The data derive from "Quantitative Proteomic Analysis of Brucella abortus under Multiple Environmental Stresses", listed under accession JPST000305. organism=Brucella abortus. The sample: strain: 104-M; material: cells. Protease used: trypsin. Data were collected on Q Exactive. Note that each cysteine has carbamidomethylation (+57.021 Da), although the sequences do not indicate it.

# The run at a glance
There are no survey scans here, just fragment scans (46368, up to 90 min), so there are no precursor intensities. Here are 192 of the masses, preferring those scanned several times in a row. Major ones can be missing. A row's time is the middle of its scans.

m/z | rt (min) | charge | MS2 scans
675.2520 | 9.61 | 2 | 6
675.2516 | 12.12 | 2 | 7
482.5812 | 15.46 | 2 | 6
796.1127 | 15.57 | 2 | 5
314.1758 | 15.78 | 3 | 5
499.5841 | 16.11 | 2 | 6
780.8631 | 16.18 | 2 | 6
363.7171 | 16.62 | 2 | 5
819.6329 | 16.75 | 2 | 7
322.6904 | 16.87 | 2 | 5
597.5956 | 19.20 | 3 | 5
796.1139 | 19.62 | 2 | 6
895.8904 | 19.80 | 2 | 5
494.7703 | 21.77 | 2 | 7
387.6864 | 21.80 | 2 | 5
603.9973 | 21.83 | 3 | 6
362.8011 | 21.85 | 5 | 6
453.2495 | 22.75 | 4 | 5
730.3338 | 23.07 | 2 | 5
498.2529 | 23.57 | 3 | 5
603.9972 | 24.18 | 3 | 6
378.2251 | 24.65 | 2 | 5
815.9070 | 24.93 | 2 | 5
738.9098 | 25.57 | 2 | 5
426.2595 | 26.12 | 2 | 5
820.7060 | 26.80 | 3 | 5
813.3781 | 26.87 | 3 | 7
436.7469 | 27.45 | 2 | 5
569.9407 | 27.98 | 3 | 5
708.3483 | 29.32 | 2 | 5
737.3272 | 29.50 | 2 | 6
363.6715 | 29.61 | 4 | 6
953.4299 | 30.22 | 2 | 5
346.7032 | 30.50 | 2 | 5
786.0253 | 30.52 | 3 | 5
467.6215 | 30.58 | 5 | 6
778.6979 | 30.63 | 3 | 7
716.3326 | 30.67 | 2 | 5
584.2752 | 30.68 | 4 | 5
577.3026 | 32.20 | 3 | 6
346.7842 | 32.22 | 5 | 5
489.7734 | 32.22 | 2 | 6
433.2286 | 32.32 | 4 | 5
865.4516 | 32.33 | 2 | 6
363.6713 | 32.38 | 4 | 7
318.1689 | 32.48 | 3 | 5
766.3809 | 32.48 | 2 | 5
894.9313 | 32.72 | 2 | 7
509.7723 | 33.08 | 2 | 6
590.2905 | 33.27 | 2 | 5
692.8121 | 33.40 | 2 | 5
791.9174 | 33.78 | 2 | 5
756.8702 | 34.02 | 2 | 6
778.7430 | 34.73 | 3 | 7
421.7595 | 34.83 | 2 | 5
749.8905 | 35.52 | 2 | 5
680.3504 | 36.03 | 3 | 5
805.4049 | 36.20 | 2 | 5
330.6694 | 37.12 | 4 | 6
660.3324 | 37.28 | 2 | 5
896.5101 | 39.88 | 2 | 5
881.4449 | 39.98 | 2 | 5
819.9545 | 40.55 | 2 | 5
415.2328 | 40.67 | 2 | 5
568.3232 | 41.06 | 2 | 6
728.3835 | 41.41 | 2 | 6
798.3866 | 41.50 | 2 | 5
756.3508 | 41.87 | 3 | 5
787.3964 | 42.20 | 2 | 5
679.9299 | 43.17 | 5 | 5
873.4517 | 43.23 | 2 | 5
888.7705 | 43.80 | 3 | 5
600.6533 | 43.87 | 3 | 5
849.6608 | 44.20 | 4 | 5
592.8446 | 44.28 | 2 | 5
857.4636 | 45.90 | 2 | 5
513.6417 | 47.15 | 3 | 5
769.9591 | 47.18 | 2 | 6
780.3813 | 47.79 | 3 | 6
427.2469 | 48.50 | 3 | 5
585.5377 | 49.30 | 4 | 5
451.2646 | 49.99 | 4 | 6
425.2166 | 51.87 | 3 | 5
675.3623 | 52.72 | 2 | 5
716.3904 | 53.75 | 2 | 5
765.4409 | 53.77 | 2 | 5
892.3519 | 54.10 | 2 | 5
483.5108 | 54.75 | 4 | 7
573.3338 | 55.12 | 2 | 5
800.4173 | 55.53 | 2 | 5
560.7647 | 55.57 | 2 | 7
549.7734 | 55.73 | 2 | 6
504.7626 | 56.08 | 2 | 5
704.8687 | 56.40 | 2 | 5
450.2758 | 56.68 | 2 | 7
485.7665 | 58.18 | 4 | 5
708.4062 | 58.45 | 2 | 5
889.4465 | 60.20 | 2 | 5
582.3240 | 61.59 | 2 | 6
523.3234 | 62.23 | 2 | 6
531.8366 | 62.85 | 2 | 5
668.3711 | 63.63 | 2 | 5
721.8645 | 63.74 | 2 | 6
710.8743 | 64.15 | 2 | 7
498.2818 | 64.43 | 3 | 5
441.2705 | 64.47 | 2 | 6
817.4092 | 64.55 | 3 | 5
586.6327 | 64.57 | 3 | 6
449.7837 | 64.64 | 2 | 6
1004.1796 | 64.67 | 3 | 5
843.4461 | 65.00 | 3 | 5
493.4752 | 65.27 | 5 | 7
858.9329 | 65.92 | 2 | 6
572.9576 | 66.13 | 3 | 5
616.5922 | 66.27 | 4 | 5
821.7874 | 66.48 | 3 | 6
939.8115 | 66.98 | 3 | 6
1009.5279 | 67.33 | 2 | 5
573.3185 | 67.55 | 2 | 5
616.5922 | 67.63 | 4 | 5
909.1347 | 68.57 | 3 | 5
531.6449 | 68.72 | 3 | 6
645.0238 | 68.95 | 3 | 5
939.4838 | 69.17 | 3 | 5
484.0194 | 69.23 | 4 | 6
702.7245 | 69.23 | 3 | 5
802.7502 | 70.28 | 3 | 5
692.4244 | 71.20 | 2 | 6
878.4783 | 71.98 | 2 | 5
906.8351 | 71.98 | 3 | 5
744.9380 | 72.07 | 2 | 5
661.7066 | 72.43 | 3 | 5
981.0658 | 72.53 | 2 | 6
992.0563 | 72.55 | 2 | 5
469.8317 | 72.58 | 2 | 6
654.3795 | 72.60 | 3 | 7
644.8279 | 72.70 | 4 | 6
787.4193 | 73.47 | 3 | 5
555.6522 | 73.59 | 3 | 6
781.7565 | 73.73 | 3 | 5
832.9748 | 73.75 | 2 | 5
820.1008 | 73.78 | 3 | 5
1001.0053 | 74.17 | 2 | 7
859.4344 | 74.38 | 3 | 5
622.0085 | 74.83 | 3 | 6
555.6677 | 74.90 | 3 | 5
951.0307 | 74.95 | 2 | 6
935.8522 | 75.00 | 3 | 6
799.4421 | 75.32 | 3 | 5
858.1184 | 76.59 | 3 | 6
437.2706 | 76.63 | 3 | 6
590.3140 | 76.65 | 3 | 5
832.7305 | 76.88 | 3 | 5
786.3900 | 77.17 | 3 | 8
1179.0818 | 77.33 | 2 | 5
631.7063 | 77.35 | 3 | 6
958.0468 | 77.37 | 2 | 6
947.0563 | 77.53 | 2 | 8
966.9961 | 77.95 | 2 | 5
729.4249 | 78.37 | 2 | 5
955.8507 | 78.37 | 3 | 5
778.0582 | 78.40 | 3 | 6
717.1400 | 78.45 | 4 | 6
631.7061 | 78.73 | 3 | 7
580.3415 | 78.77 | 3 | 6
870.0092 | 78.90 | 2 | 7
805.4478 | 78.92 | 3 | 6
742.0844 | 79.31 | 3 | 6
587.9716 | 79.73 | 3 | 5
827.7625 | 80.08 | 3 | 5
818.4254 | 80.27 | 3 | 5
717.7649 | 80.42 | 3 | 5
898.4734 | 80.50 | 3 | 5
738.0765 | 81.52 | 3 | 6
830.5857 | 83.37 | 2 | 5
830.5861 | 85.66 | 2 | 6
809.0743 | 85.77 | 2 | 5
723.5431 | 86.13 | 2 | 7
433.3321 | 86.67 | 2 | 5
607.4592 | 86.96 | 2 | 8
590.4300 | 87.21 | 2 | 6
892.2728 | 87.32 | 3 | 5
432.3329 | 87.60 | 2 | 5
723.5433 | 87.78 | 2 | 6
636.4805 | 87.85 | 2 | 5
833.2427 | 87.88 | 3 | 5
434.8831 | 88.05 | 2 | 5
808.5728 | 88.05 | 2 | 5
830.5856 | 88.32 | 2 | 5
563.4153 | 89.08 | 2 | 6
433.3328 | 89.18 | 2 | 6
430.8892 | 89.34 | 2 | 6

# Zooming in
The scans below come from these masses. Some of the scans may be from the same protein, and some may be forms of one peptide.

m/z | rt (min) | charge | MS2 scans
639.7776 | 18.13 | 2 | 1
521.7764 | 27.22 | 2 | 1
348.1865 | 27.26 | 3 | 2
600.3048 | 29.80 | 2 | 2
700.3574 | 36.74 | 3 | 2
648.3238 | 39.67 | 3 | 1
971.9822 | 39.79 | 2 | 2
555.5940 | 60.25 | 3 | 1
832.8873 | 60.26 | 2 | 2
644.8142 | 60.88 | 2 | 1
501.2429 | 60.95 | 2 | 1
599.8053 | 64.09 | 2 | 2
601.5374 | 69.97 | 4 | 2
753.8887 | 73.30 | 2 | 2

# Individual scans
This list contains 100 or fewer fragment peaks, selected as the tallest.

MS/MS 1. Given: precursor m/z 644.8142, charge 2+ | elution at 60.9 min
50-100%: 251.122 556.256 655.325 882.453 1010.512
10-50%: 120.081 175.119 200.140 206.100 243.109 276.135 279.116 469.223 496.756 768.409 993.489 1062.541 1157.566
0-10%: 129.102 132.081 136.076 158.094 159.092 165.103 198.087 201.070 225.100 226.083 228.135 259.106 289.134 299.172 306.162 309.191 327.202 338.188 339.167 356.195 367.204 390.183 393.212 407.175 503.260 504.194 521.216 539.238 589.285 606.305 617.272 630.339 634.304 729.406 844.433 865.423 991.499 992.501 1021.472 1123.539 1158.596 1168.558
Call: MFQNLVSYMR, probability 0.99
Assignments: Imm-F at 120.08, Imm-Y at 136.08, y1-NH3 at 158.09, y1 at 175.12, int. QN at 243.11, a2 at 251.12, int. FQ at 276.14, b2 at 279.12, y2-NH3 at 289.13, y2 at 306.16, int. NLV at 327.20, int. QNL at 356.20, b3 at 407.18, y3 at 469.22, y8-H2O^2 at 496.76, int. FQNL at 503.26, b4-NH3 at 504.19, b4 at 521.22, y4 at 556.26, a5 at 606.31, b5-NH3 at 617.27, b5 at 634.30, y5 at 655.33, y6 at 768.41, y7-NH3 at 865.42, y7 at 882.45, y8-H2O at 992.50, y8-NH3 at 993.49, y8 at 1010.51
Likely interfering peptide: NIAFDVGPMGIR (2+), giving b2 at 228.14, b3 at 299.17, y6 at 630.34, y7 at 729.41, y8 at 844.43, y9 at 991.50, y10 at 1062.54

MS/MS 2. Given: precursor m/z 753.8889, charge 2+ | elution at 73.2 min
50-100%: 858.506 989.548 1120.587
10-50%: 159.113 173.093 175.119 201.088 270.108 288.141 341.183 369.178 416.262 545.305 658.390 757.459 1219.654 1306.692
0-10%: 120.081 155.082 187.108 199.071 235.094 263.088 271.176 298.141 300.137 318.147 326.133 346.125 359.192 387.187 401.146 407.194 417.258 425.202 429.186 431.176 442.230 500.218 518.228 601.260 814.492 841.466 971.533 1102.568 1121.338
Call: AESVMMTVLEQIR, probability 0.99
Assignments: int. SV-CO at 159.11, a2 at 173.09, y1 at 175.12, int. SV at 187.11, b2 at 201.09, int. MM-CO at 235.09, int. MM at 263.09, b3-H2O at 270.11, y2-NH3 at 271.18, int. SVM-H2O at 300.14, int. SVM at 318.15, a4 at 359.19, b4-H2O at 369.18, b4 at 387.19, y3 at 416.26, b5-H2O at 500.22, b5 at 518.23, y4 at 545.31, y5 at 658.39, y6 at 757.46, y7 at 858.51, y8-H2O at 971.53, y8 at 989.55, y9-H2O at 1102.57, y9 at 1120.59, y10 at 1219.65, y11 at 1306.69

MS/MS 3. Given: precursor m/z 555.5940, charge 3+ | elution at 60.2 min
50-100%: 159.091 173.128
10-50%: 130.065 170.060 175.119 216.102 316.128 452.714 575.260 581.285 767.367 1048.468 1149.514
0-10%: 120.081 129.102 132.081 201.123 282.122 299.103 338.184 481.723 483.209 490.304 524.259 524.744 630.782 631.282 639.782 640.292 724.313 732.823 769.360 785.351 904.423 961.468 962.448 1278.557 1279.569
Call: SLWETSGHWGWYR, probability 0.99
Assignments: Imm-W at 159.09, a2 at 173.13, y1 at 175.12, b2 at 201.12, int. SGH at 282.12, int. WE at 316.13, y2 at 338.18, y6^2 at 452.71, y3 at 524.26, y8^2 at 524.74, y9^2 at 575.26, y4 at 581.29, y10-H2O^2 at 630.78, y10-NH3^2 at 631.28, y10^2 at 639.78, y11-NH3^2 at 724.31, y11^2 at 732.82, y5 at 767.37, y6 at 904.42, y8 at 1048.47, y9 at 1149.51, y10 at 1278.56, y10 iso1 at 1279.57

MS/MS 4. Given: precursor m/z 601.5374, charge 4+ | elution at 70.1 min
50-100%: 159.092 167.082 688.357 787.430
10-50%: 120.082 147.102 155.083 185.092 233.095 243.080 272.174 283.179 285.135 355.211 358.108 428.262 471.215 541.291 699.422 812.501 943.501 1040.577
Call: EMDLFHFQEEGPGVVFWHAK, probability 0.90
Assignments: Imm-F at 120.08, int. GP at 155.08, Imm-W at 159.09, a2 at 233.10, b2-H2O at 243.08, int. FH at 285.14, y3 at 355.21, b3-H2O at 358.11, int. FWH at 471.22, y4 at 541.29, y5 at 688.36, y6 at 787.43, y9 at 1040.58

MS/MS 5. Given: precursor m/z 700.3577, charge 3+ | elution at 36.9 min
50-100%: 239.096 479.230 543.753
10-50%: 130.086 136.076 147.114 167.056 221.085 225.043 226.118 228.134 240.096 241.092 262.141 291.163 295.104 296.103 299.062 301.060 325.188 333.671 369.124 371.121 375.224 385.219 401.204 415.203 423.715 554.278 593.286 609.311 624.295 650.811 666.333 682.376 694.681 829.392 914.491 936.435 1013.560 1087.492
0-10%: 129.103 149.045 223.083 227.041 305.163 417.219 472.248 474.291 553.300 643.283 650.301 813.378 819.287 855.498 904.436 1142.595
Call: RLDSHGYQEVNTPQVLDK, probability 0.99
Assignments: y1-H2O at 129.10, y1-NH3 at 130.09, Imm-Y at 136.08, y1 at 147.11, int. PQ at 226.12, int. QV at 228.13, y2 at 262.14, b5^2 at 305.16, int. PQV at 325.19, b6^2 at 333.67, y3 at 375.22, b3 at 385.22, b7^2 at 415.20, b4 at 472.25, y4 at 474.29, b8^2 at 479.23, b9^2 at 543.75, int. PQVLD at 553.30, b10^2 at 593.29, b5 at 609.31, b11^2 at 650.30, b6 at 666.33, y6-NH3 at 682.38, precursor-NH3^3 at 694.68, b14^2 at 813.38, b7 at 829.39, y8 at 914.49, y9 at 1013.56, y10 at 1142.60

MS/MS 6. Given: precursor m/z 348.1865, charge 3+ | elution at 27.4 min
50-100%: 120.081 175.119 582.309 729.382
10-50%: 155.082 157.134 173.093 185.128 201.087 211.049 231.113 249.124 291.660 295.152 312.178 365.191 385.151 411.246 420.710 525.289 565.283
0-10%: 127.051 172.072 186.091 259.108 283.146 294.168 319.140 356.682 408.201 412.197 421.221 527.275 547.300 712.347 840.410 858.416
Call: LAEFGNVHR, probability 0.99
Assignments: Imm-F at 120.08, a2 at 157.13, int. GN at 172.07, int. AE-CO at 173.09, y1 at 175.12, b2 at 185.13, int. AE at 201.09, y5-NH3^2 at 283.15, y5^2 at 291.66, y2-H2O at 294.17, y2-NH3 at 295.15, y2 at 312.18, int. FGN at 319.14, y6-NH3^2 at 356.68, y6^2 at 365.19, int. GNVH at 408.20, y3 at 411.25, y7-H2O^2 at 420.71, y4 at 525.29, y5-NH3 at 565.28, y5 at 582.31, y6-NH3 at 712.35, y6 at 729.38, y7-H2O at 840.41, y7 at 858.42

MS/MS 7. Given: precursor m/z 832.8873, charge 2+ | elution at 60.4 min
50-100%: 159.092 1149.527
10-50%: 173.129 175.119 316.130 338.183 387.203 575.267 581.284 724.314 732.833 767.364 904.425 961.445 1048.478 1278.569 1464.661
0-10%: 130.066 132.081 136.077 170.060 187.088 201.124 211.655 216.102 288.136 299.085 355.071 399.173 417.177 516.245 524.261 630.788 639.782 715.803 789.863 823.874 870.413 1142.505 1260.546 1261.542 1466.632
The same neutral mass as scan 3, at another charge and at about the same time. The peaks in common include that scan's y5, y6, y8, y9, y9^2, y10, y10^2 and y11^2.
Call: SLWETSGHWGWYR, probability 0.99
Assignments: Imm-Y at 136.08, Imm-W at 159.09, a2 at 173.13, y1 at 175.12, b2 at 201.12, int. WE-CO at 288.14, int. WE at 316.13, y2 at 338.18, b3 at 387.20, int. WET at 417.18, b4 at 516.25, y3 at 524.26, y9^2 at 575.27, y4 at 581.28, y10-H2O^2 at 630.79, y10^2 at 639.78, y11-NH3^2 at 724.31, y11^2 at 732.83, y5 at 767.36, precursor-H2O^2 at 823.87, y6 at 904.43, y7 at 961.45, y8 at 1048.48, y9 at 1149.53, y10-H2O at 1260.55, y10-NH3 at 1261.54, y10 at 1278.57, y11 at 1464.66

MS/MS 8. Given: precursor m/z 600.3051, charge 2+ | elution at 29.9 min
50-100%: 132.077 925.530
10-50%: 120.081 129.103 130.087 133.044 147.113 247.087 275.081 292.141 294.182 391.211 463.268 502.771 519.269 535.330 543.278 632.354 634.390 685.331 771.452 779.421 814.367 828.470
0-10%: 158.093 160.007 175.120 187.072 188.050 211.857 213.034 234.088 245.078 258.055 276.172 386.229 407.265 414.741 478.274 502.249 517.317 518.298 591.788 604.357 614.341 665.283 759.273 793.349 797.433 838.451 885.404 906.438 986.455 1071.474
Call: NCPGHVQIFK, probability 0.99
Assignments: Imm-F at 120.08, y1-H2O at 129.10, y1-NH3 at 130.09, Imm-C(cam) at 133.04, y1 at 147.11, a2 at 247.09, b2-NH3 at 258.06, b2 at 275.08, y2-H2O at 276.17, int. PGH at 292.14, y2 at 294.18, y6^2 at 386.23, int. PGHV at 391.21, y3 at 407.27, y7^2 at 414.74, y8^2 at 463.27, int. HVQI at 478.27, y4-H2O at 517.32, y4-NH3 at 518.30, int. PGHVQ at 519.27, y4 at 535.33, y9^2 at 543.28, precursor-NH3^2 at 591.79, int. PGHVQI at 632.35, y5 at 634.39, b6 at 665.28, y6 at 771.45, b7 at 793.35, y7 at 828.47, b8 at 906.44, y8 at 925.53

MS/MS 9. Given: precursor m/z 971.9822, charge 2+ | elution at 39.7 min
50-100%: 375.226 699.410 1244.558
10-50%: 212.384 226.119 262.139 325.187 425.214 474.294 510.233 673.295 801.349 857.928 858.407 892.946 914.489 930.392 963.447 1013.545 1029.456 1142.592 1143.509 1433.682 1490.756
Compared with scan 5, the neutral mass is about 156.10 Da lighter. Shared peaks include scan 5's y2, y3, y4, y8, y9 and y10. Shifted by that mass: scan 5's b6 to 510.23 (b5 here), b7 to 673.30 (b6 here).
Call: LDSHGYQEVNTPQVLDK, probability 0.99
Assignments: int. PQ at 226.12, y2 at 262.14, int. PQV at 325.19, y3 at 375.23, y4 at 474.29, b5 at 510.23, b6 at 673.30, y6 at 699.41, b7 at 801.35, y15^2 at 857.93, y8 at 914.49, b8 at 930.39, precursor-NH3^2 at 963.45, y9 at 1013.55, b9 at 1029.46, y10 at 1142.59, b10 at 1143.51, b11 at 1244.56, y13 at 1490.76

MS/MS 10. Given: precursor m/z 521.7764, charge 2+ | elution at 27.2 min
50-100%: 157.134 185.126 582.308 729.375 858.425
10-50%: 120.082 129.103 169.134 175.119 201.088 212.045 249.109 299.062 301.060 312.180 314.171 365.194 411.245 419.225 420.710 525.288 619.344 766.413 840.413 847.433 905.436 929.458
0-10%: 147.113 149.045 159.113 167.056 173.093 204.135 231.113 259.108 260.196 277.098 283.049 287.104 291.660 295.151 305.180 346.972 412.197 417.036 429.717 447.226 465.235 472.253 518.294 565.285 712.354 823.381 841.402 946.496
Same neutral mass as scan 6, at another charge and at about the same time. Recurring here: that scan's y2, y3, y4, y5, y5^2, y6, y6^2 and y7.
Call: LAEFGNVHR, probability 0.99
Assignments: Imm-F at 120.08, a2 at 157.13, int. AE-CO at 173.09, y1 at 175.12, b2 at 185.13, int. AE at 201.09, y5^2 at 291.66, y2-NH3 at 295.15, y2 at 312.18, b3 at 314.17, y6^2 at 365.19, y3 at 411.25, y7-H2O^2 at 420.71, y7^2 at 429.72, y8^2 at 465.24, y4 at 525.29, y5-NH3 at 565.29, y5 at 582.31, y6-NH3 at 712.35, y6 at 729.38, y7-H2O at 840.41, y7-NH3 at 841.40, y7 at 858.43, y8 at 929.46
Likely interfering peptide: M[+15.9949]EFTVNTGK (2+), giving y1 at 147.11, y2 at 204.14, y3 at 305.18, y4 at 419.23, y5 at 518.29, y6 at 619.34, y7 at 766.41

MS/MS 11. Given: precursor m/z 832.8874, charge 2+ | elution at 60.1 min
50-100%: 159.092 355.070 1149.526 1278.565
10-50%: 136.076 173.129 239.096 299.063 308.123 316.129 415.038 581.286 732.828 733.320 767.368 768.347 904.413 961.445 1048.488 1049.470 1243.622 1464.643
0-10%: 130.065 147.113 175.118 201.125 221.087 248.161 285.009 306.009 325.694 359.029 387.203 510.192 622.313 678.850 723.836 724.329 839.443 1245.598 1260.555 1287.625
Same neutral mass as scan 3, at another charge and at about the same time. Recurring here: scan 3's y1, y4, y5, y6, y8, y9, y10 and y11^2.
Call: SLWETSGHWGWYR, probability 0.99
Assignments: Imm-Y at 136.08, Imm-W at 159.09, a2 at 173.13, y1 at 175.12, b2 at 201.13, int. WE at 316.13, b3 at 387.20, y4 at 581.29, y11^2 at 732.83, y5 at 767.37, y6 at 904.41, y7 at 961.45, y8 at 1048.49, y9 at 1149.53, y10-H2O at 1260.56, y10 at 1278.57, y11 at 1464.64

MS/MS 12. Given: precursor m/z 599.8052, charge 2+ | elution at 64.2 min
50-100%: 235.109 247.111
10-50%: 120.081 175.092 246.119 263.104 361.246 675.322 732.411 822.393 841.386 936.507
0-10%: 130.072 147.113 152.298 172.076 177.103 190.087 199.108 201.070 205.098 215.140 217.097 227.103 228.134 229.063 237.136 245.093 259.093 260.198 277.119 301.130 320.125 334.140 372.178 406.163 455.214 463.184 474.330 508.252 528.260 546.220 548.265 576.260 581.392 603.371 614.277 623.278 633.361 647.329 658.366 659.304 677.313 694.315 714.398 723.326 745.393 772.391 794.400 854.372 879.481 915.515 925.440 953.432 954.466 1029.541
Call: DFGFEEITIK, probability 0.99
Assignments: Imm-F at 120.08, y1 at 147.11, int. FG-CO at 177.10, int. FG at 205.10, int. IT at 215.14, a2 at 235.11, b2-H2O at 245.09, int. EE at 259.09, y2 at 260.20, b2 at 263.10, int. FE at 277.12, b3 at 320.13, int. GFE at 334.14, y3 at 361.25, int. EEI at 372.18, int. FEE at 406.16, int. GFEE at 463.18, y4 at 474.33, y5 at 603.37, y6-H2O at 714.40, y6 at 732.41, y7 at 879.48, y8 at 936.51
Likely interfering peptide: MNIFADFDAR (2+), giving y4 at 508.25, y5 at 623.28, y6 at 694.32, y7 at 841.39, y8 at 954.47

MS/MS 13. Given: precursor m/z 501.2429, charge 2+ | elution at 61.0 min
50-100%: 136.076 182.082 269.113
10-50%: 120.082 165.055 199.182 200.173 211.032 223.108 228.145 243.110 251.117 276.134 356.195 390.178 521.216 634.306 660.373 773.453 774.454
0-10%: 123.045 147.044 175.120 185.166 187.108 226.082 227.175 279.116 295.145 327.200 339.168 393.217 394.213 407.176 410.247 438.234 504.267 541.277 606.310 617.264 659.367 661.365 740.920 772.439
Relative to scan 1, the neutral mass is about 287.14 Da lighter. The peaks in common include scan 1's b2, b3, b4 and b5. Shifted by that mass: that scan's y3 to 182.08 (y1 here), y4 to 269.11 (y2 here).
Call: MFQNLVSY, probability 0.99
Assignments: Imm-F at 120.08, Imm-Y at 136.08, y1 at 182.08, int. VS at 187.11, int. QN at 243.11, y2 at 269.11, int. FQ at 276.13, b2 at 279.12, int. NLV at 327.20, int. QNL at 356.20, int. FQN at 390.18, b3 at 407.18, b4 at 521.22, a5 at 606.31, b5 at 634.31

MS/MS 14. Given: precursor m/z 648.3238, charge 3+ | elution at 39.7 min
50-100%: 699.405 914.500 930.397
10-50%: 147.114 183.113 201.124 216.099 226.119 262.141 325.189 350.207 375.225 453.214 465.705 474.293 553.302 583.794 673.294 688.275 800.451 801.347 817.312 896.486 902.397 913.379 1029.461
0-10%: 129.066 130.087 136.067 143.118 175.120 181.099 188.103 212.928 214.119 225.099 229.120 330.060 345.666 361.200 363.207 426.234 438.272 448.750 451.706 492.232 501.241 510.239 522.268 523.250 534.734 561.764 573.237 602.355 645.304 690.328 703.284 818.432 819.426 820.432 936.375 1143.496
Same neutral mass as scan 9, in a different charge state and at about the same time. Shared peaks include that scan's b8, b9, b10, y2, y3, y4, y6 and y8.
Call: LDSHGYQEVNTPQVLDK, probability 0.99
Assignments: y1-NH3 at 130.09, y1 at 147.11, int. NT-CO at 188.10, a2 at 201.12, int. VN at 214.12, int. NT at 216.10, int. SH at 225.10, int. PQ at 226.12, b2 at 229.12, y2 at 262.14, int. PQV at 325.19, y6^2 at 350.21, y3 at 375.23, int. TPQV at 426.23, int. PQVL at 438.27, y8-H2O^2 at 448.75, b4 at 453.21, b8^2 at 465.71, y4 at 474.29, b5 at 510.24, int. PQVLD at 553.30, y5 at 602.36, a6 at 645.30, b6 at 673.29, y6 at 699.41, y7 at 800.45, b7 at 801.35, y8-H2O at 896.49, a8 at 902.40, b8-NH3 at 913.38, y8 at 914.50, b8 at 930.40, b9 at 1029.46, b10 at 1143.50

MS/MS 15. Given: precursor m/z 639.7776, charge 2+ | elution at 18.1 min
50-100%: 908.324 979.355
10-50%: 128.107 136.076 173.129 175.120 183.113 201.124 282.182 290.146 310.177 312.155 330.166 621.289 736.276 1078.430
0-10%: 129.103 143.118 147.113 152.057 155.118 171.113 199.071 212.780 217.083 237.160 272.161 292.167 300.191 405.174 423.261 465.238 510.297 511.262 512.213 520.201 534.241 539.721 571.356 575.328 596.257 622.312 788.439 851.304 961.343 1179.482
Call: VTVAGDDTDDDR, probability 0.99
Assignments: int. VA-CO at 143.12, int. VA at 171.11, a2 at 173.13, y1 at 175.12, b2-H2O at 183.11, int. DT-H2O at 199.07, b2 at 201.12, int. DT at 217.08, int. TVA at 272.16, b3-H2O at 282.18, y2 at 290.15, b3 at 300.19, y3 at 405.17, y4 at 520.20, y10^2 at 539.72, y6 at 736.28, y7 at 851.30, y8 at 908.32, y9-H2O at 961.34, y9 at 979.36, y10 at 1078.43, y11 at 1179.48

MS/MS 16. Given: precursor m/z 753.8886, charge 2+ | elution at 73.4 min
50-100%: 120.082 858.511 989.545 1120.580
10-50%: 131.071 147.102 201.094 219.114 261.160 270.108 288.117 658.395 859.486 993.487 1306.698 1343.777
Same precursor as scan 2 and at about the same time. The peaks in common include scan 2's y5, y7, y8, y9 and y11.
Call: AESVMMTVLEQIR, probability 0.99
Assignments: b3-H2O at 270.11, b3 at 288.12, y5 at 658.40, y7 at 858.51, y8 at 989.55, y9 at 1120.58, y11 at 1306.70

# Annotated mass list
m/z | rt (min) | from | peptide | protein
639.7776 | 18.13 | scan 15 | VTVAGDDTDDDR | thrS
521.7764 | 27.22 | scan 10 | LAEFGNVHR | thrS
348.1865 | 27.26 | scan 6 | LAEFGNVHR | thrS
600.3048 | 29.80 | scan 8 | NCPGHVQIFK | thrS
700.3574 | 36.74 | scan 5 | RLDSHGYQEVNTPQVLDK | thrS
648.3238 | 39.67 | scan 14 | LDSHGYQEVNTPQVLDK | thrS
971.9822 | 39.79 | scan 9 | LDSHGYQEVNTPQVLDK | thrS
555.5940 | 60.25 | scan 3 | SLWETSGHWGWYR | thrS
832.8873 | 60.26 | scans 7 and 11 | SLWETSGHWGWYR | thrS
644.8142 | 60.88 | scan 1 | MFQNLVSYMR | thrS
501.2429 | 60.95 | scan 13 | MFQNLVSY | thrS
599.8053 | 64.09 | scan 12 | DFGFEEITIK | thrS
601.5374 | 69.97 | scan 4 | EMDLFHFQEEGPGVVFWHAK | thrS
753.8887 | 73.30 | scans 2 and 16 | AESVMMTVLEQIR | thrS

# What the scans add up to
- Scans 1, 2, 3, 4, 5, 6, 7, 8, 9, 10, 11, 12, 13, 14, 15 and 16: 11 peptides of Threonine--tRNA ligase (thrS, Q57D65). These scans cover residues 253-272, 276-285, 287-317, 323-334, 342-351, 364-372, 419-428 and 446-458 of its 658 residues.